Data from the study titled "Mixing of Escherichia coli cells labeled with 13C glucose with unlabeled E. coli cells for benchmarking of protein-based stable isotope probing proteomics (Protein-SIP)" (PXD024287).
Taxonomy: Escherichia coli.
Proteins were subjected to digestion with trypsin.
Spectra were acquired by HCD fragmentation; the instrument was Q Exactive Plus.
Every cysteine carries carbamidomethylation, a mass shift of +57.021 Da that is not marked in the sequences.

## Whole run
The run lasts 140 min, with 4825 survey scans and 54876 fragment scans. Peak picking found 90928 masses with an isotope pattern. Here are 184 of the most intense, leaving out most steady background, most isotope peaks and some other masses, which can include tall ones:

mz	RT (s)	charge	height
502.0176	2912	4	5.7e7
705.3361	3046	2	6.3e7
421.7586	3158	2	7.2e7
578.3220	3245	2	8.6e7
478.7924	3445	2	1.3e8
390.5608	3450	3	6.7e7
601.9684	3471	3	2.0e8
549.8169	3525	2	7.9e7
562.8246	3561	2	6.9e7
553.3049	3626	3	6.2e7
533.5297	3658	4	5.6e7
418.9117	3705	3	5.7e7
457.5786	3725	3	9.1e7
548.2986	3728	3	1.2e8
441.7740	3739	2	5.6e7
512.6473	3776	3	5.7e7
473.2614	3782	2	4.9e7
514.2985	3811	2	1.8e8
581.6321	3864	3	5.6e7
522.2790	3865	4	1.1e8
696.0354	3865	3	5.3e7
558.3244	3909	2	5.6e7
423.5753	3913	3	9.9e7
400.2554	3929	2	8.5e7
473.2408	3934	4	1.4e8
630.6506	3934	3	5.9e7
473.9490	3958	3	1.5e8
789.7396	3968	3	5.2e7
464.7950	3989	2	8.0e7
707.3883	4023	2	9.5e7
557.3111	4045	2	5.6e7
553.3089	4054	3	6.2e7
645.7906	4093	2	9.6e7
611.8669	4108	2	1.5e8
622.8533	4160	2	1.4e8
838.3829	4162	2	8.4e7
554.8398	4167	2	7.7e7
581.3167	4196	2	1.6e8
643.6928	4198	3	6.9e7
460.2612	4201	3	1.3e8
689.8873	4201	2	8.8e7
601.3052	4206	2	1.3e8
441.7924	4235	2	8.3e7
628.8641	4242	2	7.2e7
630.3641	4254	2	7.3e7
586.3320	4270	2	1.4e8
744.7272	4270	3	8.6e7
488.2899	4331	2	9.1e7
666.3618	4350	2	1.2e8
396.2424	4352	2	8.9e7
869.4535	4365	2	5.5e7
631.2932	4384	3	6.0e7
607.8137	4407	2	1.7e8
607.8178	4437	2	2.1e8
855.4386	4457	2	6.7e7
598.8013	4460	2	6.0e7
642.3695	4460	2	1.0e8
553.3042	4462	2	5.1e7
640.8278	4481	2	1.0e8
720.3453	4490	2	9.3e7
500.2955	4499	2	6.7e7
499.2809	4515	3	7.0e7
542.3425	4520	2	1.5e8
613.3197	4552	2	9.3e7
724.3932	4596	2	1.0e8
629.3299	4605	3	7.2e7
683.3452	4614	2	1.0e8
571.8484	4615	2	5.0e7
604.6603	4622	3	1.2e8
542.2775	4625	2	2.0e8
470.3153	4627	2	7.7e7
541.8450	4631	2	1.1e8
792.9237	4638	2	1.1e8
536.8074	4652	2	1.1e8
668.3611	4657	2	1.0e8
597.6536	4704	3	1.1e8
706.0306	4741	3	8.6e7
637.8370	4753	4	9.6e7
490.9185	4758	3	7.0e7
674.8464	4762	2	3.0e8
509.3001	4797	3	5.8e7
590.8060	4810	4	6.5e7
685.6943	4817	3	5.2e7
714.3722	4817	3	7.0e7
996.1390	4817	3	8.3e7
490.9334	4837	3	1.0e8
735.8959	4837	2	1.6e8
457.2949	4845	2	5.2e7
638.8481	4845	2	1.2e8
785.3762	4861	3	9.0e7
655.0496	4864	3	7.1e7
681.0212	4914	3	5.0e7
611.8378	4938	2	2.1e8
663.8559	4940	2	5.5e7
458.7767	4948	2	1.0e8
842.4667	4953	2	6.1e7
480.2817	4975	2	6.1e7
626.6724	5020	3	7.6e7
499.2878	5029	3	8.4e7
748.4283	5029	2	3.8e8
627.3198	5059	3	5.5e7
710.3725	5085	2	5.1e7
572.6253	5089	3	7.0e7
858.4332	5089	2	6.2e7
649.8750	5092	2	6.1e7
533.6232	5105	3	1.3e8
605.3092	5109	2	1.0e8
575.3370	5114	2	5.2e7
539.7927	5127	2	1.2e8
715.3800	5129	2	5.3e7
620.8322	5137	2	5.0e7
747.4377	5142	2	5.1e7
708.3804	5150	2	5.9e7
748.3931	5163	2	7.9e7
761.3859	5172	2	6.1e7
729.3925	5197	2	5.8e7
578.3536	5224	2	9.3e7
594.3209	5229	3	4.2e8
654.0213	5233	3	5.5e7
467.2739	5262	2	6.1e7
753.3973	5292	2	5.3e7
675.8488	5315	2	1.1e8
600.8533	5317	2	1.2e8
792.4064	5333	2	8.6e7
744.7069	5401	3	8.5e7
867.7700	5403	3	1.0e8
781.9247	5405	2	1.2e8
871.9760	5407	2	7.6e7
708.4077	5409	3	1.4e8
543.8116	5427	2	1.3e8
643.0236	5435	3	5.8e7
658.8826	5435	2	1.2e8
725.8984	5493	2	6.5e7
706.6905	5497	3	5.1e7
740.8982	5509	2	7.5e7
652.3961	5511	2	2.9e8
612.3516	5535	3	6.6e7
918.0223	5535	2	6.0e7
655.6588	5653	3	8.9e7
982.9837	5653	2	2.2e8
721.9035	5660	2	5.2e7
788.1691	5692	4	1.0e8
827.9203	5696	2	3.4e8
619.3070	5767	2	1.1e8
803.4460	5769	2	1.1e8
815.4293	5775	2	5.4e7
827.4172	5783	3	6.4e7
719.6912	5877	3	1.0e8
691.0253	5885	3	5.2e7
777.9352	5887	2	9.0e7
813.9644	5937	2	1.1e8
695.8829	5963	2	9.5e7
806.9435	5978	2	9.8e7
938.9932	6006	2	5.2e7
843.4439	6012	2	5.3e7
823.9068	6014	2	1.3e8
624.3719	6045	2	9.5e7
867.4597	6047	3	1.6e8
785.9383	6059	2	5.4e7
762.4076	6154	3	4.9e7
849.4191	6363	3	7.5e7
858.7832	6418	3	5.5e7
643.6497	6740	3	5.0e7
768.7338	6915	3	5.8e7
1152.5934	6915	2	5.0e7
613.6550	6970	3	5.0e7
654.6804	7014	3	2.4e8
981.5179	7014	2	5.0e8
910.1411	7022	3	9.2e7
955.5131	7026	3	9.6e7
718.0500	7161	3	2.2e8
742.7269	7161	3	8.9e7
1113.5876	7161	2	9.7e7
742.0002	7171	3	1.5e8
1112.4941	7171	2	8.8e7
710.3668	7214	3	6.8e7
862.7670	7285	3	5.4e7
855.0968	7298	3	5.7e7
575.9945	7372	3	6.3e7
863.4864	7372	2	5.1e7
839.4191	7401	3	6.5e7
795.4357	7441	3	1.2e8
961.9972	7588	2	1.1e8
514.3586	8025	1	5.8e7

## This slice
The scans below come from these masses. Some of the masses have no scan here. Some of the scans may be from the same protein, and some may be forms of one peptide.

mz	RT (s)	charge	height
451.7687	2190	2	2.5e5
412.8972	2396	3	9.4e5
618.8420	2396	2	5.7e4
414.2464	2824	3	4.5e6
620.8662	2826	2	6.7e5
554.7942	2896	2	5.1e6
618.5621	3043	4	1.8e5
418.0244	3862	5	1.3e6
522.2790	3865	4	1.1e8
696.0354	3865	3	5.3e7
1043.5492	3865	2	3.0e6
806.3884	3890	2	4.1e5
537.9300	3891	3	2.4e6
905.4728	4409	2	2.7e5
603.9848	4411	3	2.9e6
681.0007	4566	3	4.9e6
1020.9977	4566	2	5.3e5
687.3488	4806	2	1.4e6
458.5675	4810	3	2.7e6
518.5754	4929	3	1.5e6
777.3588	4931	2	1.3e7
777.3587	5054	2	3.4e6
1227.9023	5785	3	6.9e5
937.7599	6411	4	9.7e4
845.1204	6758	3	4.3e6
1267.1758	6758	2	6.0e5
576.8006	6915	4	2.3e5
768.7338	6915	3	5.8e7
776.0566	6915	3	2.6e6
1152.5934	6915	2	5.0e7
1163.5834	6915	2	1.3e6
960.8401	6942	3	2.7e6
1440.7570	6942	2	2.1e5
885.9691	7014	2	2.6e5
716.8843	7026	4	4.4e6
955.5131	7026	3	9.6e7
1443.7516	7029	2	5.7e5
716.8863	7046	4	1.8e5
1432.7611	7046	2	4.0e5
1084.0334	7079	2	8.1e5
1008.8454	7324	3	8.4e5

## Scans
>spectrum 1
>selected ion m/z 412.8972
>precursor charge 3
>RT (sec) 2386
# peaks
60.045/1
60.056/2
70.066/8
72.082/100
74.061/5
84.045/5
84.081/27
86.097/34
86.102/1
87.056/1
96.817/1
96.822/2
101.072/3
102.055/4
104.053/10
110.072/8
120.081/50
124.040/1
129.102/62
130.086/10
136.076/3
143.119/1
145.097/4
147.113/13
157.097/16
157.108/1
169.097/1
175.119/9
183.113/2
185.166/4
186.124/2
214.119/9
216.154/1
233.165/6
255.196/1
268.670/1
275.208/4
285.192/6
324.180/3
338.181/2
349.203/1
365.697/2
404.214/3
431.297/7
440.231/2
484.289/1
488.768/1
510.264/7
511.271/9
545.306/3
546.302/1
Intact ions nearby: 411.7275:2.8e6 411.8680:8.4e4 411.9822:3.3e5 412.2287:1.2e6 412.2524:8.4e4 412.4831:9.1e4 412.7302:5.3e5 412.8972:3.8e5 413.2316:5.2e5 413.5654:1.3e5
Identified fragments:
72.082: imm V
74.061: y(1)++
84.045: imm E-H2O
84.081: imm K-NH3
86.097: imm L/I
102.055: imm E
104.053: imm M
120.081: imm F
129.102: y(1)-H2O
130.086: y(1)-NH3
147.113: y(1)
157.097: int(GV)
216.154: y(4)++
233.165: a(2)
275.208: y(2)
285.192: int(GVK)
338.181: b(5)++
431.297: y(4)
488.768: y(8)++
545.306: y(9)++
546.302: b(4)
Top hit: FLREEMGVKK - secure
From: Isocitrate dehydrogenase [NADP] (icd, P08200)

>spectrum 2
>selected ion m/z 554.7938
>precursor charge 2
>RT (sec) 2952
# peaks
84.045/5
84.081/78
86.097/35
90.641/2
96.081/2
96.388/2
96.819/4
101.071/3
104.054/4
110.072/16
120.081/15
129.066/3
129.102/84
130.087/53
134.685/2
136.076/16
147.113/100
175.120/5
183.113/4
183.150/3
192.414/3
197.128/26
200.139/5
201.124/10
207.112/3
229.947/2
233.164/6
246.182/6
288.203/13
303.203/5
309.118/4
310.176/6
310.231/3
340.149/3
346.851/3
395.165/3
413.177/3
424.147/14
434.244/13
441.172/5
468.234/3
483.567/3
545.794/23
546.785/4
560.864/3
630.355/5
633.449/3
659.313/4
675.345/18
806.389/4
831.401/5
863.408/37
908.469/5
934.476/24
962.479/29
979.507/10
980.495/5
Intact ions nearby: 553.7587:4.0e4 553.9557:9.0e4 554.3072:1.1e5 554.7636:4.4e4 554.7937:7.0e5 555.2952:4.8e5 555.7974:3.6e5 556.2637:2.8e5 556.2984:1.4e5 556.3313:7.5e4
Identified fragments:
84.045: imm E-H2O
84.081: imm K-NH3
86.097: imm L/I
104.054: imm M
120.081: imm F
129.102: y(1)-H2O
130.087: y(1)-NH3
147.113: y(1)
233.164: a(2)
246.182: y(2)
303.203: y(3)
434.244: y(4)
545.794: p-H2O++
675.345: b(5)
806.389: b(6)
831.401: y(7)-NH3
863.408: b(7)
934.476: a(8)
962.479: b(8)
Top hit: FLREEMGVK - secure
From: Isocitrate dehydrogenase [NADP] (icd, P08200)

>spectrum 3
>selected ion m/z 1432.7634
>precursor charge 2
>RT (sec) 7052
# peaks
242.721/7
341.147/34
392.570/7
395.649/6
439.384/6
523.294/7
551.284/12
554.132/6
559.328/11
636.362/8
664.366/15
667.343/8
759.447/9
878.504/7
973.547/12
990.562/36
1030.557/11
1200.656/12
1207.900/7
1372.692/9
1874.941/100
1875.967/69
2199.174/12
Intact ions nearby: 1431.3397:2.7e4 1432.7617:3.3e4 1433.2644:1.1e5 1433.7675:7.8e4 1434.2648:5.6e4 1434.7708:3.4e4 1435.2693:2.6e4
Identified fragments:
341.147: int(PEN)
551.284: int(PENPI)
559.328: y(5)
664.366: int(PENPII)
667.343: b(6)
759.447: y(7)
973.547: y(9)
990.562: b(9)
1030.557: y(10)
1200.656: y(12)
1372.692: y(14)
1874.941: y(18)
Top hit: LNVPENPIIPYIEGDGIGVDVTPAMLK - probable
From: Isocitrate dehydrogenase [NADP] (icd, P08200)

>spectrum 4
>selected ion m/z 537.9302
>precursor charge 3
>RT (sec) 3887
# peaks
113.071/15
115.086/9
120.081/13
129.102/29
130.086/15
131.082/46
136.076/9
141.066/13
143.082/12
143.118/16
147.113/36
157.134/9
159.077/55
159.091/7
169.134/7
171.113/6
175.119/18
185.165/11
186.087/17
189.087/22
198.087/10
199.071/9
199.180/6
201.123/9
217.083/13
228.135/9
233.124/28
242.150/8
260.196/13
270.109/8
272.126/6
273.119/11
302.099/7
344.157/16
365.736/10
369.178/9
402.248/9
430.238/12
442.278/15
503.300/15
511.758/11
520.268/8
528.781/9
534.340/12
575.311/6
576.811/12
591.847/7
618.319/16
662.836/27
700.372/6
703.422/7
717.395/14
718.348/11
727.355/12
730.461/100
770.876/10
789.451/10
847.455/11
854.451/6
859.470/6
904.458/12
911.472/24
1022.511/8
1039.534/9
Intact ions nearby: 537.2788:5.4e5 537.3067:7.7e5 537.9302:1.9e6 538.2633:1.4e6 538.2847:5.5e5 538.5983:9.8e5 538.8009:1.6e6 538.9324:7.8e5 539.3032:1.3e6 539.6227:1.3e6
Identified fragments:
129.102: y(1)-H2O
130.086: y(1)-NH3
131.082: a(2)
141.066: b(2)-H2O
147.113: y(1)
159.077: b(2)
159.091: imm W
186.087: int(QG)
189.087: int(SE-CO)
199.071: int(SE-H2O)
217.083: int(SE)
242.150: int(IQ)
260.196: y(2)
270.109: b(3)-H2O
272.126: int(VDG)
302.099: int(EGD)
503.300: y(4)
511.758: y(9)-NH3++
520.268: y(9)++
576.811: y(10)++
618.319: y(5)
662.836: y(12)++
700.372: y(6)-NH3
717.395: y(6)
718.348: y(13)-H2O++
727.355: y(13)++
770.876: y(14)++
854.451: y(7)
911.472: y(8)
1022.511: y(9)-NH3
1039.534: y(9)
Top hit: ASEGDIQGHVDGWIK - secure
From: Glycine betaine/proline betaine-binding periplasmic protein (proX, P0AFM3)

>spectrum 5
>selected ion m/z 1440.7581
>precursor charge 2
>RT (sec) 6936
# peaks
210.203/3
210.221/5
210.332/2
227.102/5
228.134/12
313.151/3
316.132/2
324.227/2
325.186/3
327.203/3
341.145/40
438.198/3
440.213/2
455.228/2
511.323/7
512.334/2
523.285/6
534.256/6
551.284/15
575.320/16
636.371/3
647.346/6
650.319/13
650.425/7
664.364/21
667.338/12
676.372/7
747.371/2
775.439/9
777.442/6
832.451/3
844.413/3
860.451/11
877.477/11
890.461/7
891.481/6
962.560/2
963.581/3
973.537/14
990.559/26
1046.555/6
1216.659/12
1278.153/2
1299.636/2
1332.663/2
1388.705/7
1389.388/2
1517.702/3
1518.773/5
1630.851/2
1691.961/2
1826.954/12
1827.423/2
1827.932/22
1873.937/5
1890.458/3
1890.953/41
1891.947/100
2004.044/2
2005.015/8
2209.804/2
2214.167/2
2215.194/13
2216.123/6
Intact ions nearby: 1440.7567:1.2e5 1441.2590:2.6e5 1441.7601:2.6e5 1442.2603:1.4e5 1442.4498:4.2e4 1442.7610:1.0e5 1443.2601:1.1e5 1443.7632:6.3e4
Compared with scan 3, this peptide measures about 15.99 Da heavier. Shared peaks include scan 3's b(6) and b(9). Moved by the same mass: scan 3's y(5) to 575.320, y(7) to 775.439, y(10) to 1046.555, y(12) to 1216.659, y(14) to 1388.705.
Identified fragments:
227.102: int(PE)
228.134: b(2)
316.132: int(PAM[+15.9949])
324.227: int(PII)
325.186: int(NPI)
327.203: b(3)
341.145: int(PEN)
438.198: int(PENP)
440.213: int(NVPE)
511.323: y(5)-CH4SO
551.284: int(PENPI)
575.320: y(5)
650.319: b(6)-NH3
664.364: int(PENPII)
667.338: b(6)
676.372: y(6)
747.371: b(7)-NH3
775.439: y(7)
860.451: b(8)-NH3
877.477: b(8)
890.461: y(8)
962.560: a(9)
973.537: b(9)-NH3
990.559: b(9)
1046.555: y(10)
1216.659: y(12)
1388.705: y(14)
1630.851: y(16)
1826.954: y(18)-CH4SO
1890.953: y(18)
2004.044: y(19)
2214.167: y(21)
Top hit: LNVPENPIIPYIEGDGIGVDVTPAM[+15.9949]LK - secure
From: Isocitrate dehydrogenase [NADP] (icd, P08200)

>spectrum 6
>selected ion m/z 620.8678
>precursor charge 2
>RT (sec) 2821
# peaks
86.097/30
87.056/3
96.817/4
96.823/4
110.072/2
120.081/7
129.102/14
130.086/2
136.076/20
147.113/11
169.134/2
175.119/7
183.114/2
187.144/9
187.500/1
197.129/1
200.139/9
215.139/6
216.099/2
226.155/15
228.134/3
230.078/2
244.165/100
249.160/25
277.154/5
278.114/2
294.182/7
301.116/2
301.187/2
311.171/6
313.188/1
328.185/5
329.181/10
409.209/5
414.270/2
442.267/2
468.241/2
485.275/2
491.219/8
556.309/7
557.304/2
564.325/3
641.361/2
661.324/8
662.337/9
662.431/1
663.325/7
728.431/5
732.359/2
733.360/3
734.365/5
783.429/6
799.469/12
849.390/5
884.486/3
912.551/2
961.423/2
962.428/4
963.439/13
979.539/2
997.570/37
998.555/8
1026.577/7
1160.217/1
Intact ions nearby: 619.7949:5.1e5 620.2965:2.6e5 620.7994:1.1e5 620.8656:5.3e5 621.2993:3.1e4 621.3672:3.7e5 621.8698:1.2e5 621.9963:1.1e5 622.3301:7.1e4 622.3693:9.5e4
Identified fragments:
86.097: imm L/I
87.056: imm N
129.102: y(1)-H2O
130.086: y(1)-NH3
147.113: y(1)
187.144: a(2)
197.129: b(2)-H2O
200.139: int(NI-CO)
215.139: b(2)
216.099: int(TN)
226.155: y(2)-H2O
228.134: int(NI)
244.165: y(2)
301.187: a(3)
311.171: b(3)-H2O
313.188: int(IAQ)
329.181: b(3)
414.270: a(4)
442.267: b(4)
485.275: int(QLKD)
564.325: y(10)++
641.361: b(6)
728.431: y(6)
799.469: y(7)
912.551: y(8)
997.570: b(9)
Top hit: ITNIAQLKDPK - secure
From: Glycine betaine/proline betaine-binding periplasmic protein (proX, P0AFM3)

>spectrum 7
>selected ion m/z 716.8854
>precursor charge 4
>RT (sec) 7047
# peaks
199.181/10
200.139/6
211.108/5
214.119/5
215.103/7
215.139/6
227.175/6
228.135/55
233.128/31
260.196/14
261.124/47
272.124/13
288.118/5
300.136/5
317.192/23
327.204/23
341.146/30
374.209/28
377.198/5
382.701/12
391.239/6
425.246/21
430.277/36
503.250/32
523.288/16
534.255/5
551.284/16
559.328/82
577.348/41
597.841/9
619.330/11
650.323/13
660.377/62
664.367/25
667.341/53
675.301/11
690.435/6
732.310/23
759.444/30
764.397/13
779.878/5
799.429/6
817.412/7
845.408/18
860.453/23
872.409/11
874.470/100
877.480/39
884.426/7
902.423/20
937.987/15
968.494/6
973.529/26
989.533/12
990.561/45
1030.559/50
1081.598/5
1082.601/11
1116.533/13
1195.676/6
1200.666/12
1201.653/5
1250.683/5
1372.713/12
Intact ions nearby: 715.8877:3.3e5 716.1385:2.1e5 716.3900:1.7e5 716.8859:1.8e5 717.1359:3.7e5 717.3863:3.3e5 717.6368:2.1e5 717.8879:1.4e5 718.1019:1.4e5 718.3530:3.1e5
Same neutral mass as scan 3, in a different charge state and at about the same time. The peaks in common include scan 3's b(6), b(9), y(5), y(7), y(9), y(10), y(12) and y(14).
Identified fragments:
199.181: int(II-CO)
200.139: a(2)
211.108: b(2)-NH3
214.119: int(NV)
215.103: int(VD)
227.175: int(II)
228.135: b(2)
233.128: int(PY-CO)
260.196: y(2)
261.124: int(PY)
272.124: int(GVD)
300.136: int(PAM)
327.204: b(3)
341.146: int(PEN)
374.209: y(3)-NH3
391.239: y(3)
503.250: int(PYIE)
551.284: int(PENPI)
559.328: y(5)
650.323: b(6)-NH3
660.377: y(6)
664.367: int(PENPII)
667.341: b(6)
675.301: int(PYIEGD)
759.444: y(7)
764.397: b(7)
860.453: b(8)-NH3
874.470: y(8)
877.480: b(8)
937.987: y(18)++
973.529: y(9)
990.561: b(9)
1030.559: y(10)
1200.666: y(12)
1250.683: b(11)
1372.713: y(14)
Top hit: LNVPENPIIPYIEGDGIGVDVTPAMLK - secure
From: Isocitrate dehydrogenase [NADP] (icd, P08200)

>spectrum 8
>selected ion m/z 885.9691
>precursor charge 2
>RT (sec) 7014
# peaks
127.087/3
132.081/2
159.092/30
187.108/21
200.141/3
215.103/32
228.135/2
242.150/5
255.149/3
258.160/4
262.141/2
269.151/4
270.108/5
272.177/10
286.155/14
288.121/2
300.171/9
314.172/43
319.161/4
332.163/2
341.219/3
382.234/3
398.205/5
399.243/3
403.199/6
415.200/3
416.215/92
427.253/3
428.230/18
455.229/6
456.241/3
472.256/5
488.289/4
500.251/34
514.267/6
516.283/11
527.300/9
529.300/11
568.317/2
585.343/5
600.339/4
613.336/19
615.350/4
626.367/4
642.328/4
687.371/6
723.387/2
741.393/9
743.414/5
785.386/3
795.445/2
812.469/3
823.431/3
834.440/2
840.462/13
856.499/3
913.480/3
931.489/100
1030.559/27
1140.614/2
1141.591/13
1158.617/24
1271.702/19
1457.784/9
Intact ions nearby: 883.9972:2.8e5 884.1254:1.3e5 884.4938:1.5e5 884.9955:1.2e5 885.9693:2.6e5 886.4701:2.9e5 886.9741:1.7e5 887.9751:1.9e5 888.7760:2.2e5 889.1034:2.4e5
Identified fragments:
159.092: imm W
187.108: a(2)
200.141: int(QV-CO)
215.103: b(2)
228.135: int(QV)
242.150: int(LQ)
258.160: int(VW-CO)
262.141: y(2)
270.108: int(PGD)
272.177: int(WL-CO)
286.155: int(VW)
300.171: int(WL)
314.172: b(3)
319.161: y(3)
332.163: int(PFS)
341.219: int(LQV)
398.205: y(4)-H2O
399.243: int(VWL)
403.199: int(PFSA)
416.215: y(4)
428.230: int(WLQ)
472.256: a(4)
500.251: b(4)
516.283: int(PFSAL)
527.300: int(VWLQ)
529.300: y(5)
585.343: a(5)
600.339: y(6)
613.336: b(5)
687.371: y(7)
723.387: b(6)-H2O
741.393: b(6)
812.469: a(7)
823.431: b(7)-NH3
834.440: y(8)
840.462: b(7)
913.480: y(9)-H2O
931.489: y(9)
1030.559: y(10)
1140.614: y(11)-H2O
1141.591: y(11)-NH3
1158.617: y(11)
1271.702: y(12)
1457.784: y(13)
Top hit: DVVWLQVPFSALPGDK - probable
From: Glycine betaine/proline betaine-binding periplasmic protein (proX, P0AFM3)

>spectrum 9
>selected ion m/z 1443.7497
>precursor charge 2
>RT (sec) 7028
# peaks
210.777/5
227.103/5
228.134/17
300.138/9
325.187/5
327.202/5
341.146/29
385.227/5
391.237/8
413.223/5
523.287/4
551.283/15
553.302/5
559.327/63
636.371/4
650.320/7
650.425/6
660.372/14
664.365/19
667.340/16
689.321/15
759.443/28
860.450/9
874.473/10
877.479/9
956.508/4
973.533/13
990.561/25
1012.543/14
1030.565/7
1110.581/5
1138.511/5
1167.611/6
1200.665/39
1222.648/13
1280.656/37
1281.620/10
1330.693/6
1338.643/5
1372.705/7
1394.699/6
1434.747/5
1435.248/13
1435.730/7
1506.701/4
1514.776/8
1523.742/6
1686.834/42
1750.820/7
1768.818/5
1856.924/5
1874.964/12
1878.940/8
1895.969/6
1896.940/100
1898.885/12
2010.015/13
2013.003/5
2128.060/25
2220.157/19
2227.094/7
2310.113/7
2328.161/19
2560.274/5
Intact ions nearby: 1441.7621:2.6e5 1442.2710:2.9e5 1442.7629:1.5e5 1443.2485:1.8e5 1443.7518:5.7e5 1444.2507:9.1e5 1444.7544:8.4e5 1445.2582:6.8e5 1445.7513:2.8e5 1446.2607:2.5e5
Against scan 7, the neutral mass is about 21.97 Da heavier. The peaks in common include that scan's y(5), y(6), y(7), y(8), y(9), y(10), y(12) and y(14).
Identified fragments:
227.103: int(PE)
228.134: b(2)
300.138: int(PAM)
325.187: int(NPI)
327.202: b(3)
341.146: int(PEN)
391.237: y(3)
413.223: int(PAML)
551.283: int(PENPI)
553.302: b(5)
559.327: y(5)
650.320: b(6)-NH3
660.372: y(6)
664.365: int(PENPII)
667.340: b(6)
759.443: y(7)
860.450: b(8)-NH3
874.473: y(8)
877.479: b(8)
956.508: y(9)-NH3
973.533: y(9)
990.561: b(9)
1012.543: y(10)-H2O
1030.565: y(10)
1110.581: y(21)++
1167.611: y(22)++
1200.665: y(12)
1280.656: y(24)++
1372.705: y(14)
1434.747: p-H2O++
1435.248: p-NH3++
1506.701: y(15)-NH3
1514.776: b(13)
1523.742: y(15)
1686.834: b(15)
1856.924: b(17)
1878.940: y(18)-H2O
1895.969: b(18)-H2O
1896.940: y(18)
2010.015: y(19)
2013.003: b(19)
2128.060: b(20)
2220.157: y(21)
2227.094: b(21)
2328.161: b(22)
2560.274: y(24)
Top hit: LNVPENPIIPYIEGDGIGVDVTPAMLK + a sodium ion in place of a proton (+21.982 Da) (site open) - probable
From: Isocitrate dehydrogenase [NADP] (icd, P08200)

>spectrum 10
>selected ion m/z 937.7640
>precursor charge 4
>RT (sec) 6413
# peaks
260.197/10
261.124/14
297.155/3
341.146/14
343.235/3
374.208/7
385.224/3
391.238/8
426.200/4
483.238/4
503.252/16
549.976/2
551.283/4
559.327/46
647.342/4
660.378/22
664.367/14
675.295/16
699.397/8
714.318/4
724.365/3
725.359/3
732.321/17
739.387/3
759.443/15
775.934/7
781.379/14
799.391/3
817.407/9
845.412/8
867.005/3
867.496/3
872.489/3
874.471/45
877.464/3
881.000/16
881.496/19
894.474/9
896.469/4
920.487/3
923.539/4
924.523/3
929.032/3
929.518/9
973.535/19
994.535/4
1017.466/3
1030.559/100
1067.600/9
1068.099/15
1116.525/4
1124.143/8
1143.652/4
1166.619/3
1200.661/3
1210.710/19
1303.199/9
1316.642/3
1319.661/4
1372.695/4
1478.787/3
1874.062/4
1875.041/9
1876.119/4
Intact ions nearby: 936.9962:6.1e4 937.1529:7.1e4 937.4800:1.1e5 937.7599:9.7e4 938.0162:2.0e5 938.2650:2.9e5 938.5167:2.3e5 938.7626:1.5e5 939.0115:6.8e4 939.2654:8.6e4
Compared with scan 7, the neutral mass is about 883.51 Da heavier. Recurring here: scan 7's y(5), y(6), y(7), y(8), y(9), y(10), y(12) and y(14). Shifted by that mass: that scan's b(3) to 1210.710 (b(11) here), b(9) to 1874.062 (b(17) here).
Identified fragments:
260.197: y(2)
261.124: int(PY)
341.146: int(PEN)
343.235: b(3)
374.208: y(3)-NH3
391.238: y(3)
503.252: int(PYIE)
549.976: b(15)+++
551.283: int(PENPI)
559.327: y(5)
660.378: y(6)
664.367: int(PENPII)
675.295: int(PYIEGD)
699.397: b(6)
739.387: b(7)-NH3
759.443: y(7)
775.934: b(14)++
867.496: b(8)-NH3
872.489: b(16)-NH3++
874.471: y(8)
877.464: y(33)++++
881.000: b(16)++
881.496: b(16)++ isotope
929.032: b(17)-NH3++
973.535: y(9)
994.535: y(19)++
1030.559: y(10)
1067.600: b(19)++
1068.099: b(19)++ isotope
1124.143: b(20)++
1143.652: y(11)
1200.661: y(12)
1210.710: b(11)
1303.199: b(24)++
1372.695: y(14)
1874.062: b(17)
Top hit: KITLQN[+0.9840]GKLNVPENPIIPYIEGDGIGVDVTPAMLK - secure
From: Isocitrate dehydrogenase [NADP] (icd, P08200)

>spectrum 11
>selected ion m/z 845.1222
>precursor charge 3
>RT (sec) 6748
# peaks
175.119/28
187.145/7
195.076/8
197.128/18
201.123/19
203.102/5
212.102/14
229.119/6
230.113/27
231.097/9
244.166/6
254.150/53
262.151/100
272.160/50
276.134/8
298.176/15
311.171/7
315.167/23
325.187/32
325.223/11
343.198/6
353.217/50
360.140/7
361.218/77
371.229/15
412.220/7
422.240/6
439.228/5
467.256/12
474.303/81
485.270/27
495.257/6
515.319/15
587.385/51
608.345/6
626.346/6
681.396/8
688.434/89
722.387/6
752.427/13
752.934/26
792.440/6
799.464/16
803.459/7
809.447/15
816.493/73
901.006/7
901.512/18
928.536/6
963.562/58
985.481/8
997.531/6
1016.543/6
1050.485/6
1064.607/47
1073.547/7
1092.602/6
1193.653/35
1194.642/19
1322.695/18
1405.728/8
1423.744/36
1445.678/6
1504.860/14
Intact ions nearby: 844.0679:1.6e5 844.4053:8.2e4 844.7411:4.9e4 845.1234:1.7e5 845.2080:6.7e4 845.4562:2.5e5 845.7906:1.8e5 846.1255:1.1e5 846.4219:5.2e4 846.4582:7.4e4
Identified fragments:
175.119: y(1)
197.128: int(PV)
201.123: int(TV)
203.102: int(TE-CO)
212.102: int(NP)
230.113: int(QT)
231.097: int(TE)
244.166: a(3)
254.150: b(3)-H2O
262.151: y(2)
272.160: b(3)
276.134: int(FQ)
311.171: int(VNP)
315.167: int(TVN)
325.187: int(PVQ)
343.198: int(QTL)
353.217: b(4)-H2O
360.140: int(TEE)
361.218: y(3)
371.229: b(4)
412.220: int(TVNP)
439.228: int(NPVQ)
467.256: b(5)-H2O
474.303: y(4)
485.270: b(5)
587.385: y(5)
626.346: int(PVQSTI)
681.396: b(7)
688.434: y(6)
799.464: y(7)-NH3
809.447: b(8)
816.493: y(7)
963.562: y(8)
997.531: b(10)
1064.607: y(9)
1073.547: y(19)-NH3++
1092.602: b(11)-H2O
1193.653: y(10)
1194.642: b(12)-NH3
1322.695: y(11)
1405.728: y(12)-H2O
1423.744: y(12)
Top hit: GITVNPVQSTITEETFQTLLVSR - secure
From: Glycine betaine/proline betaine-binding periplasmic protein (proX, P0AFM3)

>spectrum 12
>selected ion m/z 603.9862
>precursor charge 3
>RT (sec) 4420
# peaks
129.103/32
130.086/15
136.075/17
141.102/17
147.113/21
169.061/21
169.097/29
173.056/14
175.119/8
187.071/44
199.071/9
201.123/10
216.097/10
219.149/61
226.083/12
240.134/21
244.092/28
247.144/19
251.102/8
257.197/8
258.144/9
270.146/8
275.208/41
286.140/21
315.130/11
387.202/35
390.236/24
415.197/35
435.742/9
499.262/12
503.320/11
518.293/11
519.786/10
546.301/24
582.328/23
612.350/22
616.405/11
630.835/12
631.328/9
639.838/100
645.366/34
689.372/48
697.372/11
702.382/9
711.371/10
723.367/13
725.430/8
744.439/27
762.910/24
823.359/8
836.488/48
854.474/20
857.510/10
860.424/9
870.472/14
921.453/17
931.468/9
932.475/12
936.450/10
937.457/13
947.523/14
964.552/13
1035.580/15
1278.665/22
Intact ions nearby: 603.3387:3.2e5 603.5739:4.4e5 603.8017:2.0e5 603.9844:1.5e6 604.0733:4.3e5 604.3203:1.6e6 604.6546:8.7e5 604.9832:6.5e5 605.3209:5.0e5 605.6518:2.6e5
Identified fragments:
129.103: y(1)-H2O
130.086: y(1)-NH3
136.075: imm Y
147.113: y(1)
169.061: b(2)-H2O
173.056: int(N[+0.9840]G)
187.071: b(2)
219.149: int(VF-CO)
244.092: int(N[+0.9840]GA)
247.144: int(VF)
257.197: y(2)-H2O
258.144: a(3)
275.208: y(2)
286.140: b(3)
315.130: int(N[+0.9840]GAA)
390.236: y(3)
415.197: b(4)-H2O
503.320: y(4)
518.293: y(9)++
582.328: y(11)++
616.405: y(5)
630.835: y(12)-H2O++
631.328: y(12)-NH3++
639.838: y(12)++
689.372: y(13)++
762.910: y(14)++
836.488: y(7)
947.523: y(8)-NH3
964.552: y(8)
1035.580: y(9)
1278.665: y(12)
Top hit: EGVFVN[+0.9840]GAAQGYLIDKK - secure
From: Glycine betaine/proline betaine-binding periplasmic protein (proX, P0AFM3)

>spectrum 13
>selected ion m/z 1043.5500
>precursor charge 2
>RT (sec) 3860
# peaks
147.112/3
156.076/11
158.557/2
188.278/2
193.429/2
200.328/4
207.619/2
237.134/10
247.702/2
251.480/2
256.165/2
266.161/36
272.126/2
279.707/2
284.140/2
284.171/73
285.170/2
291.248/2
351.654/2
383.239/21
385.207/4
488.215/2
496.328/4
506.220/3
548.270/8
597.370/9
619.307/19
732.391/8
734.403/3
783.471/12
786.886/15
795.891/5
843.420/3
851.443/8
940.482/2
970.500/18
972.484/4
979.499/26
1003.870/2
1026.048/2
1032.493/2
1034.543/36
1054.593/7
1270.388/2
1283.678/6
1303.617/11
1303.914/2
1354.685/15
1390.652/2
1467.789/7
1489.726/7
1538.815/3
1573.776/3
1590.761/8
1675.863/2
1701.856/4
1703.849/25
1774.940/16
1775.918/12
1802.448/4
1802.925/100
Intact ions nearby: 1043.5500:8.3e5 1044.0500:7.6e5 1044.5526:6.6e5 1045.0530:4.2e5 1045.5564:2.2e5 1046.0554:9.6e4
Identified fragments:
147.112: y(1)
237.134: int(VH)
256.165: b(3)
266.161: y(2)-H2O
284.171: y(2)
383.239: y(3)
385.207: b(4)
496.328: y(4)
548.270: b(5)
597.370: y(5)
619.307: b(6)
732.391: b(7)
734.403: y(13)++
783.471: y(7)
786.886: b(15)-H2O++
795.891: b(15)++
843.420: b(16)-H2O++
851.443: y(15)++
970.500: b(18)++
1032.493: b(10)
1034.543: p-H2O++
1054.593: y(9)
1283.678: y(11)
1303.617: b(12)
1390.652: b(13)
1467.789: y(13)
1489.726: b(14)
1538.815: y(14)
1590.761: b(15)
1675.863: a(16)
1703.849: b(16)
1802.925: b(17)
Top hit: AAIEYAIANDRDSVTLVHK - secure
From: Isocitrate dehydrogenase [NADP] (icd, P08200)

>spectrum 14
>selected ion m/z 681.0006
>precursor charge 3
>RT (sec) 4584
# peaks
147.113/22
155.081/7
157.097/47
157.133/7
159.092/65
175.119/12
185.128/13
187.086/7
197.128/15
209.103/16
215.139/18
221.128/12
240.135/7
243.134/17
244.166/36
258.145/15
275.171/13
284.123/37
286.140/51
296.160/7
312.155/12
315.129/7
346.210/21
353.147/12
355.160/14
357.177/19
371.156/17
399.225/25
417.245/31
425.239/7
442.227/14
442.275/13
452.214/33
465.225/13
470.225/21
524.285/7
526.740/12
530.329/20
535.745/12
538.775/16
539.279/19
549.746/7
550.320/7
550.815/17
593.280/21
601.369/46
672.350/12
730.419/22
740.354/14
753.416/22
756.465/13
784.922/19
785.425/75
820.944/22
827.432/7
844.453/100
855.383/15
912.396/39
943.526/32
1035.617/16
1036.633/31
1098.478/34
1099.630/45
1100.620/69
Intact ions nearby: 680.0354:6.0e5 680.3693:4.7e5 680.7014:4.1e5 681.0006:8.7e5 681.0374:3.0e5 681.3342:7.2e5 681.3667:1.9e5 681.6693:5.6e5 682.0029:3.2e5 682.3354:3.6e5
Identified fragments:
147.113: y(1)
159.092: imm W
209.103: b(2)
258.145: y(2)-NH3
275.171: y(2)
315.129: int(NEA)
346.210: y(3)
417.245: y(4)
465.225: b(4)
530.329: y(5)
549.746: b(9)++
593.280: b(5)
601.369: y(6)
730.419: y(7)
740.354: b(6)
827.432: y(8)-NH3
844.453: y(8)
855.383: b(7)
912.396: b(8)
943.526: y(9)
1098.478: b(9)
Top hit: AHQQQFDGWVNEALAAQK - secure
From: Glycine betaine/proline betaine-binding periplasmic protein (proX, P0AFM3)

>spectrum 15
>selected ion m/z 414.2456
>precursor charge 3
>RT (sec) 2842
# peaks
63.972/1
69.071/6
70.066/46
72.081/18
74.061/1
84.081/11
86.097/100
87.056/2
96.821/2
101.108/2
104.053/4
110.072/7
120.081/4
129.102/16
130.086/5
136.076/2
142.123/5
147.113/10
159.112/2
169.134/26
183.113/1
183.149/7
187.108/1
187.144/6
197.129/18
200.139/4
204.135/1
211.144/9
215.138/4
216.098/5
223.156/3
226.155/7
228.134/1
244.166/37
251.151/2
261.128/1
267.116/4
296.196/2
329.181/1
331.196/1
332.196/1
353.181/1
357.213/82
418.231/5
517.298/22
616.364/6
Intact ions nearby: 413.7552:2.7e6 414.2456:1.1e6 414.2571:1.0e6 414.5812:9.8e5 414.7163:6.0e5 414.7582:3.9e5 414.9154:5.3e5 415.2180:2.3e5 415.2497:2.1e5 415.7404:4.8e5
The same neutral mass as scan 6, at another charge and at about the same time. Shared peaks include that scan's b(2), b(3), y(1) and y(2).
Identified fragments:
70.066: imm P
74.061: y(1)++
84.081: imm K-NH3
86.097: imm L/I
87.056: imm N
101.108: imm K
129.102: y(1)-H2O
130.086: y(1)-NH3
147.113: y(1)
187.144: a(2)
197.129: b(2)-H2O
200.139: int(NI-CO)
215.138: b(2)
216.098: int(TN)
226.155: y(2)-H2O
228.134: int(NI)
244.166: y(2)
329.181: b(3)
357.213: int(LKD)
Top hit: ITNIAQLKDPK - favoured
From: Glycine betaine/proline betaine-binding periplasmic protein (proX, P0AFM3), if the peptide is right
Probable second peptide in the scan: IPVVSSPK [z=2] - b(2) 211.144, y(3) 331.196, y(4) 418.231, y(5) 517.298, y(6) 616.364

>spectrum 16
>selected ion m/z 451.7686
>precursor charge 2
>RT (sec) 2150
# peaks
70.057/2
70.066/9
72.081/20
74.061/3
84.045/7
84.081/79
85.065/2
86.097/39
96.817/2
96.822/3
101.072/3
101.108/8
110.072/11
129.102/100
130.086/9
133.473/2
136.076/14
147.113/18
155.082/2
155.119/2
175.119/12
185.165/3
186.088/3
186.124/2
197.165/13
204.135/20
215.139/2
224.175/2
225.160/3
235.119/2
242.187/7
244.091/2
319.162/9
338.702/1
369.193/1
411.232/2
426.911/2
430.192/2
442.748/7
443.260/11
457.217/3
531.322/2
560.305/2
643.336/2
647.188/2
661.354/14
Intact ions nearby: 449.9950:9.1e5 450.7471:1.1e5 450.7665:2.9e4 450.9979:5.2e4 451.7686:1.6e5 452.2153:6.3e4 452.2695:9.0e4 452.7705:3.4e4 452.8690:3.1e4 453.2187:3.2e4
Identified fragments:
74.061: imm T
84.045: imm Q-NH3
84.081: imm K-NH3
86.097: imm L/I
101.072: imm Q
101.108: a(1)
129.102: y(1)-H2O
130.086: y(1)-NH3
147.113: y(1)
186.124: y(2)-H2O
204.135: y(2)
224.175: b(2)-H2O
225.160: b(2)-NH3
242.187: b(2)
319.162: y(3)
430.192: y(4)-NH3
443.260: p-NH3++
560.305: y(5)
643.336: y(6)-H2O
661.354: y(6)
Top hit: KITLQN[+0.9840]GK - secure
From: Isocitrate dehydrogenase [NADP] (icd, P08200)

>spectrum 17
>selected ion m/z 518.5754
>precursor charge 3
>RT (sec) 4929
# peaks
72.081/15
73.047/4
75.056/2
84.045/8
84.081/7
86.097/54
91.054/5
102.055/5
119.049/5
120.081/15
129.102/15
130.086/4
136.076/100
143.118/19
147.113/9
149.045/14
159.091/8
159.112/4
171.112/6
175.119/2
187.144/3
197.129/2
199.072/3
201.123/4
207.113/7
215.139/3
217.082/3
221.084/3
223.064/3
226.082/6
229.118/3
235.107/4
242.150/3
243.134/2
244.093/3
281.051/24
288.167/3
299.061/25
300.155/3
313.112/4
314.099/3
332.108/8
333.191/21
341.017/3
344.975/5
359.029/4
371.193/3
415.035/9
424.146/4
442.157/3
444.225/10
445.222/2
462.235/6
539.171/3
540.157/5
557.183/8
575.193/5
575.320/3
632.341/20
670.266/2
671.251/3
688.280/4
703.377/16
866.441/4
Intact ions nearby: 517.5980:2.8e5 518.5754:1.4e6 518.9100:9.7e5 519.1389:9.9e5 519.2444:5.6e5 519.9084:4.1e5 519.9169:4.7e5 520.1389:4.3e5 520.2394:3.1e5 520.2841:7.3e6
Identified fragments:
84.045: imm E-H2O
84.081: imm K-NH3
86.097: imm L/I
102.055: a(1)
129.102: y(1)-H2O
130.086: y(1)-NH3
136.076: imm Y
143.118: int(GI-CO)
147.113: y(1)
159.091: imm W
171.112: int(GI)
199.072: int(SE-H2O)
201.123: int(DI-CO)
207.113: int(YA-CO)
215.139: int(IE-CO)
217.082: int(SE)
226.082: b(2)-H2O
229.118: int(DI)
235.107: int(YA)
242.150: int(AGI)
243.134: int(IE)
244.093: b(2)
288.167: y(4)++
300.155: int(GIE)
313.112: b(3)-H2O
314.099: b(3)-NH3
332.108: int(SED)
333.191: y(2)
371.193: int(AGIE)
442.157: b(4)-H2O
444.225: y(3)-H2O
462.235: y(3)
557.183: b(5)-H2O
575.193: b(5)
575.320: y(4)
632.341: y(5)
670.266: b(6)-H2O
671.251: b(6)-NH3
688.280: b(6)
703.377: y(6)
866.441: y(7)
Top hit: ENSEDIYAGIEWK - secure
From: Isocitrate dehydrogenase [NADP] (icd, P08200)

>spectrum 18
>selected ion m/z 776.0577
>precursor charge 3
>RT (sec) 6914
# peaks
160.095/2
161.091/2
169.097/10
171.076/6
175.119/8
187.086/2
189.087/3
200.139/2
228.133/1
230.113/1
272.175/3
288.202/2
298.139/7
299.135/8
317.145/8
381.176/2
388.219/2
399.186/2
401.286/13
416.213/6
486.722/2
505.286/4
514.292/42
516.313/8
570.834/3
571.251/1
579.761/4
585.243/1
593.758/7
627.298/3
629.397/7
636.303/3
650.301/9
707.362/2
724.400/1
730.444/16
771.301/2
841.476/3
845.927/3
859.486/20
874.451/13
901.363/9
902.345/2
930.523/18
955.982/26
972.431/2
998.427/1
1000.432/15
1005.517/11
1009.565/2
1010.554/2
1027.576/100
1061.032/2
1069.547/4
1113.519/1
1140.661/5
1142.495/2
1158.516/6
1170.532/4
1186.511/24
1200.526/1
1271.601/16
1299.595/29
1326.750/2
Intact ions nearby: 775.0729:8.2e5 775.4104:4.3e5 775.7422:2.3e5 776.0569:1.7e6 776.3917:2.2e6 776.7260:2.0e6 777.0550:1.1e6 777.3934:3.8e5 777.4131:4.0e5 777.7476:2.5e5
Identified fragments:
161.091: a(2)
169.097: int(PA)
171.076: b(2)-H2O
175.119: y(1)
189.087: b(2)
200.139: int(QV-CO)
228.133: int(QV)
230.113: int(TQ)
288.202: y(2)
298.139: int(PAE)
299.135: b(3)-H2O
317.145: b(3)
388.219: a(4)
399.186: b(4)-NH3
401.286: y(3)
416.213: b(4)
505.286: y(9)-H2O++
514.292: y(9)++
516.313: y(4)
570.834: y(10)++
627.298: int(PAETLD)
629.397: y(5)
636.303: b(6)
730.444: y(6)
841.476: y(7)-H2O
859.486: y(7)
874.451: y(15)++
901.363: b(8)
930.523: y(8)
955.982: y(16)++
972.431: a(9)
1000.432: b(9)
1005.517: y(17)++
1009.565: y(9)-H2O
1010.554: y(9)-NH3
1027.576: y(9)
1061.032: y(18)-NH3++
1069.547: y(18)++
1140.661: y(10)
1158.516: a(10)
1186.511: b(10)
1271.601: a(11)
1299.595: b(11)
1326.750: y(11)
Top hit: STQVYGQDVWLPAETLDLIR with a sodium ion in place of a proton (+21.982 Da) (unlocalised) - probable
From: Isocitrate dehydrogenase [NADP] (icd, P08200)

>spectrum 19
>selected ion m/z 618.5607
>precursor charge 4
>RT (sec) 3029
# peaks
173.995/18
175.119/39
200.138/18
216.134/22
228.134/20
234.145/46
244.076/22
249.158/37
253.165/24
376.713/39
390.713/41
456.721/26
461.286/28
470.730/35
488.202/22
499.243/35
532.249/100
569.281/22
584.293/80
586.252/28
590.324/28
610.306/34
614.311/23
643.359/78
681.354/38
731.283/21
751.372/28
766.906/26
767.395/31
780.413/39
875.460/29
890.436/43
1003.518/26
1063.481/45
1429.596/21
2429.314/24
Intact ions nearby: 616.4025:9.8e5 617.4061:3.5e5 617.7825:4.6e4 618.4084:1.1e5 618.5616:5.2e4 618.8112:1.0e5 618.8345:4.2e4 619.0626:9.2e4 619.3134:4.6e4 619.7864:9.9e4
Identified fragments:
175.119: y(1)
228.134: int(GIG)
253.165: b(2)-NH3
390.713: b(6)++
461.286: y(4)
470.730: b(7)++
499.243: b(8)++
532.249: y(9)++
584.293: b(10)++
590.324: y(5)
610.306: y(16)+++
614.311: p-NH3++++
643.359: b(5)
681.354: y(12)++
780.413: b(6)
1063.481: y(9)
Top hit: IRFPEHCGIGIKPCSEEGTKR - secure
From: Isocitrate dehydrogenase [NADP] (icd, P08200)

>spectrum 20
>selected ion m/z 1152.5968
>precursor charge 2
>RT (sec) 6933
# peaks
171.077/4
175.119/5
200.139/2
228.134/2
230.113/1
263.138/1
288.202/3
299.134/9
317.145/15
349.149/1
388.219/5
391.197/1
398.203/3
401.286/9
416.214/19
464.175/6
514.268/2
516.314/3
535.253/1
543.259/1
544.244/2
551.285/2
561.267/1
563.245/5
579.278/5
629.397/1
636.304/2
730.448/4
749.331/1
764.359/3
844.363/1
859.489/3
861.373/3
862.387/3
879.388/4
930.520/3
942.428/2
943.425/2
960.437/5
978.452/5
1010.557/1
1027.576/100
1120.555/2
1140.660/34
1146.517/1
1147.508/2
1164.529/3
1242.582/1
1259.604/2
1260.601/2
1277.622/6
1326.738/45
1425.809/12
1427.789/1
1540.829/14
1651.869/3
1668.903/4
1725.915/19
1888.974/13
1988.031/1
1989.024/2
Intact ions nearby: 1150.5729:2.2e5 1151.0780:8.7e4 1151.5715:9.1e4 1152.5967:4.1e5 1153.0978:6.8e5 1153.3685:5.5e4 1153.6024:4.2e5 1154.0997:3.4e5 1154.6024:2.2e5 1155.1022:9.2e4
Compared with scan 18, this peptide measures about 21.97 Da lighter. Recurring here: that scan's y(4), y(5), y(6), y(7), y(8), y(9), y(10) and y(11). Moved by the same mass: that scan's b(8) to 879.388, b(9) to 978.452, b(10) to 1164.529, b(11) to 1277.622.
Identified fragments:
171.077: b(2)-H2O
175.119: y(1)
200.139: int(QV-CO)
228.134: int(QV)
230.113: int(TQ)
263.138: int(VY)
288.202: y(2)
299.134: b(3)-H2O
317.145: b(3)
349.149: int(YGQ)
388.219: a(4)
391.197: int(QVY)
398.203: b(4)-H2O
401.286: y(3)
416.214: b(4)
464.175: int(YGQD)
514.268: int(DVWL)
516.314: y(4)
551.285: a(5)
561.267: b(5)-H2O
579.278: b(5)
629.397: y(5)
636.304: b(6)
730.448: y(6)
764.359: b(7)
859.489: y(7)
861.373: b(8)-H2O
879.388: b(8)
930.520: y(8)
960.437: b(9)-H2O
978.452: b(9)
1010.557: y(9)-NH3
1027.576: y(9)
1140.660: y(10)
1146.517: b(10)-H2O
1147.508: b(10)-NH3
1164.529: b(10)
1259.604: b(11)-H2O
1260.601: b(11)-H2O isotope
1277.622: b(11)
1326.738: y(11)
1425.809: y(12)
1540.829: y(13)
1651.869: y(14)-NH3
1668.903: y(14)
1725.915: y(15)
1888.974: y(16)
1988.031: y(17)
1989.024: y(17) isotope
Top hit: STQVYGQDVWLPAETLDLIR - secure
From: Isocitrate dehydrogenase [NADP] (icd, P08200)

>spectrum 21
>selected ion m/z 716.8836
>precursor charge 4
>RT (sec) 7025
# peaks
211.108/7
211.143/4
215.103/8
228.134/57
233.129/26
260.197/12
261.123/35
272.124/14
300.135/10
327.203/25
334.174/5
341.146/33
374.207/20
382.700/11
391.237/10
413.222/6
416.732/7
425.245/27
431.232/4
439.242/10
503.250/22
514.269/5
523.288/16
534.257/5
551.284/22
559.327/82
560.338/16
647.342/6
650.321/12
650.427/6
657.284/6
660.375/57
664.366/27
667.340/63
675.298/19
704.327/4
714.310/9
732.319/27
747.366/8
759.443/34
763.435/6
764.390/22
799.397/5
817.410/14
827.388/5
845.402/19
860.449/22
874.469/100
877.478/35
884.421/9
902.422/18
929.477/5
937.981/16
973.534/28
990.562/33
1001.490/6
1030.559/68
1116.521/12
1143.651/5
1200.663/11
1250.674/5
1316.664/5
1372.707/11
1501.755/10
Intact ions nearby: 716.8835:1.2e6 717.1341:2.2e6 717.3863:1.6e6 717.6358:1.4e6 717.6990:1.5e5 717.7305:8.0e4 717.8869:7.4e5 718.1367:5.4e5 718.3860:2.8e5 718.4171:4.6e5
Same neutral mass as scan 3, at another charge and at about the same time. Recurring here: that scan's b(6), b(9), y(5), y(7), y(9), y(10), y(12) and y(14).
Identified fragments:
211.108: b(2)-NH3
211.143: int(PI)
215.103: int(VD)
228.134: b(2)
233.129: int(PY-CO)
260.197: y(2)
261.123: int(PY)
272.124: int(GVD)
300.135: int(PAM)
327.203: b(3)
341.146: int(PEN)
374.207: y(3)-NH3
391.237: y(3)
413.222: int(PAML)
503.250: int(PYIE)
551.284: int(PENPI)
559.327: y(5)
660.375: y(6)
664.366: int(PENPII)
667.340: b(6)
675.298: int(PYIEGD)
747.366: b(7)-NH3
759.443: y(7)
764.390: b(7)
860.449: b(8)-NH3
874.469: y(8)
877.478: b(8)
929.477: y(18)-NH3++
937.981: y(18)++
973.534: y(9)
990.562: b(9)
1030.559: y(10)
1143.651: y(11)
1200.663: y(12)
1250.674: b(11)
1372.707: y(14)
1501.755: y(15)
Top hit: LNVPENPIIPYIEGDGIGVDVTPAMLK - secure
From: Isocitrate dehydrogenase [NADP] (icd, P08200)

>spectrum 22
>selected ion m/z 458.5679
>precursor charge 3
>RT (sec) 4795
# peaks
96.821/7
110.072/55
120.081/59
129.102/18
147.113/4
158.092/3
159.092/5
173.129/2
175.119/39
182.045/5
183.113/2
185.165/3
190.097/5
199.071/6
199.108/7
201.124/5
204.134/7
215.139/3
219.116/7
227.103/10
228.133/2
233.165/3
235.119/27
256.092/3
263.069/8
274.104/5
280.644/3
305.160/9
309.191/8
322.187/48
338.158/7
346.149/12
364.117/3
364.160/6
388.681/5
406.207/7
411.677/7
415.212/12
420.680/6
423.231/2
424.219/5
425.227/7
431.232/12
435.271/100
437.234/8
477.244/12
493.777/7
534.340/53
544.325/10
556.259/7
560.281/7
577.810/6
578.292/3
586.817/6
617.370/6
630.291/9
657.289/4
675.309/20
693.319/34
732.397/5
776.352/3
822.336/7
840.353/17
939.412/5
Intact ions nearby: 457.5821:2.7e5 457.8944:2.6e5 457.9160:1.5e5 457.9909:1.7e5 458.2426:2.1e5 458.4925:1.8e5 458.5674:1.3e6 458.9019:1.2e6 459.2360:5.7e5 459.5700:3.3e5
Identified fragments:
110.072: imm H
120.081: imm F
158.092: y(1)-NH3
175.119: y(1)
199.108: int(PE-CO)
215.139: int(LT)
227.103: int(PE)
235.119: b(2)
263.069: int(DM[+15.9949])
280.644: b(5)-H2O++
305.160: y(2)-NH3
322.187: y(2)
338.158: b(6)-H2O++
346.149: b(3)-H2O
364.117: int(TDM[+15.9949])
364.160: b(3)
411.677: b(7)-H2O++
420.680: b(7)++
435.271: y(3)
437.234: p-CH4SO+++
477.244: b(4)
534.340: y(4)
556.259: int(PELTD)
560.281: b(5)-H2O
578.292: b(5)
675.309: b(6)-H2O
693.319: b(6)
732.397: y(6)-CH4SO
776.352: b(7)-CH4SO
822.336: b(7)-H2O
840.353: b(7)
Top hit: HPELTDM[+15.9949]VIFR - secure
From: Isocitrate dehydrogenase [NADP] (icd, P08200)

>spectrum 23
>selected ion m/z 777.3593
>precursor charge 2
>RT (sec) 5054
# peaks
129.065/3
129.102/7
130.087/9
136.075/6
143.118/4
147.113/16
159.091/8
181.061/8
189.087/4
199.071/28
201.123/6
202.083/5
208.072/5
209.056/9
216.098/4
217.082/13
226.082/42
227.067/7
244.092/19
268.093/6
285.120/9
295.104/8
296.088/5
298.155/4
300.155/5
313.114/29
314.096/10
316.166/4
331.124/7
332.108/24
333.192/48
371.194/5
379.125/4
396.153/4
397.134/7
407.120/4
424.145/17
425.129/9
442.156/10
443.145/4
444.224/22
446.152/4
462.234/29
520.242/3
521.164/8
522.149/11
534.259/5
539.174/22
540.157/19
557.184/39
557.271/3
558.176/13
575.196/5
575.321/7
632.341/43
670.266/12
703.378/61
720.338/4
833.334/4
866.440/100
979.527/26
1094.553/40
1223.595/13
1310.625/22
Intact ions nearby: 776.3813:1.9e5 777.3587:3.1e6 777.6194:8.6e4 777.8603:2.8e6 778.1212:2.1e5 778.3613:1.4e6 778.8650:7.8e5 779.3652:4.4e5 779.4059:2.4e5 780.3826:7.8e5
Same neutral mass as scan 17, at another charge, but 2 min later. The peaks in common include that scan's b(5), y(1), y(2), y(3), y(4), y(5), y(6) and y(7).
Identified fragments:
129.065: int(AG)
129.102: y(1)-H2O
130.087: y(1)-NH3
136.075: imm Y
147.113: y(1)
159.091: imm W
189.087: int(SE-CO)
199.071: int(SE-H2O)
202.083: int(NS)
216.098: a(2)
217.082: int(SE)
226.082: b(2)-H2O
227.067: b(2)-NH3
244.092: b(2)
300.155: int(GIE)
313.114: b(3)-H2O
314.096: b(3)-NH3
316.166: y(2)-NH3
331.124: b(3)
332.108: int(SED)
333.192: y(2)
371.194: int(AGIE)
442.156: b(4)-H2O
443.145: b(4)-NH3
444.224: y(3)-H2O
446.152: int(NSED)
462.234: y(3)
557.184: b(5)-H2O
575.196: b(5)
575.321: y(4)
632.341: y(5)
670.266: b(6)-H2O
703.378: y(6)
833.334: b(7)-H2O
866.440: y(7)
979.527: y(8)
1094.553: y(9)
1223.595: y(10)
1310.625: y(11)
Top hit: ENSEDIYAGIEWK - secure
From: Isocitrate dehydrogenase [NADP] (icd, P08200)

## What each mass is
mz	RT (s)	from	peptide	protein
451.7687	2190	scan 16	KITLQN[+0.9840]GK	icd
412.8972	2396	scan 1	FLREEMGVKK	icd
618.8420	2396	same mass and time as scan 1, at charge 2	FLREEMGVKK	icd
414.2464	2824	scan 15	ITNIAQLKDPK (uncertain)	proX, if the peptide is right
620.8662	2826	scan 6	ITNIAQLKDPK	proX
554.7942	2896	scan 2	FLREEMGVK	icd
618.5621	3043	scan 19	IRFPEHCGIGIKPCSEEGTKR	icd
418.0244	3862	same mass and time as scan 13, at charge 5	AAIEYAIANDRDSVTLVHK	icd
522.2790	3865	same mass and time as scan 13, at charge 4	AAIEYAIANDRDSVTLVHK	icd
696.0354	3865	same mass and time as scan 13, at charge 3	AAIEYAIANDRDSVTLVHK	icd
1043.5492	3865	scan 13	AAIEYAIANDRDSVTLVHK	icd
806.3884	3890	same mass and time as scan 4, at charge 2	ASEGDIQGHVDGWIK	proX
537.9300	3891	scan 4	ASEGDIQGHVDGWIK	proX
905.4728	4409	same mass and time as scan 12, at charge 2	EGVFVN[+0.9840]GAAQGYLIDKK	proX
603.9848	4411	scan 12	EGVFVN[+0.9840]GAAQGYLIDKK	proX
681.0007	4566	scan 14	AHQQQFDGWVNEALAAQK	proX
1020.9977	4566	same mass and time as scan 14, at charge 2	AHQQQFDGWVNEALAAQK	proX
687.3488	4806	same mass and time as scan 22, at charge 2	HPELTDM[+15.9949]VIFR	icd
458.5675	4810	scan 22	HPELTDM[+15.9949]VIFR	icd
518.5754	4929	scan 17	ENSEDIYAGIEWK	icd
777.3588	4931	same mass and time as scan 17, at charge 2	ENSEDIYAGIEWK	icd
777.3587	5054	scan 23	ENSEDIYAGIEWK	icd
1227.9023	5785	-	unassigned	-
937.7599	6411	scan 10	KITLQN[+0.9840]GKLNVPENPIIPYIEGDGIGVDVTPAMLK	icd
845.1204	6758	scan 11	GITVNPVQSTITEETFQTLLVSR	proX
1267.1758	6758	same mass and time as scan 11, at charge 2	GITVNPVQSTITEETFQTLLVSR	proX
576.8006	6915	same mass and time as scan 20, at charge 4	STQVYGQDVWLPAETLDLIR	icd
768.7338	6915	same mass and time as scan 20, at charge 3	STQVYGQDVWLPAETLDLIR	icd
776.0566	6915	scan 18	STQVYGQDVWLPAETLDLIR with a sodium ion in place of a proton (+21.982 Da) (unlocalised)	icd
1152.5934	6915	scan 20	STQVYGQDVWLPAETLDLIR	icd
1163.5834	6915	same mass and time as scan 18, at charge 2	STQVYGQDVWLPAETLDLIR with a sodium ion in place of a proton (+21.982 Da) (unlocalised)	icd
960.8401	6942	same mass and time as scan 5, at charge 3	LNVPENPIIPYIEGDGIGVDVTPAM[+15.9949]LK	icd
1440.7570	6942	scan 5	LNVPENPIIPYIEGDGIGVDVTPAM[+15.9949]LK	icd
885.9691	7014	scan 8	DVVWLQVPFSALPGDK	proX
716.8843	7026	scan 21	LNVPENPIIPYIEGDGIGVDVTPAMLK	icd
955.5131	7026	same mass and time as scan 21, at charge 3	LNVPENPIIPYIEGDGIGVDVTPAMLK	icd
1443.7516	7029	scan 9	LNVPENPIIPYIEGDGIGVDVTPAMLK + a sodium ion in place of a proton (+21.982 Da) (site open)	icd
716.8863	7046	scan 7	LNVPENPIIPYIEGDGIGVDVTPAMLK	icd
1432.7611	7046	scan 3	LNVPENPIIPYIEGDGIGVDVTPAMLK	icd
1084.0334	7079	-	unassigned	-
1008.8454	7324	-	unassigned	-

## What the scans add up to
- Scans 1, 2, 3, 5, 7, 9, 10, 13, 16, 17, 18, 19, 20, 21, 22 and 23: 10 peptides of Isocitrate dehydrogenase [NADP] (icd, P08200). These scans cover residues 13-47, 74-93, 143-166, 178-208 and 212-230 of its 416 residues.
- Scans 4, 6, 8, 11, 12 and 14: 6 peptides of Glycine betaine/proline betaine-binding periplasmic protein (proX, P0AFM3). These scans cover residues 28-50, 106-122, 129-139, 223-238 and 298-330 of its 330 residues. Scan 15 may belong here too.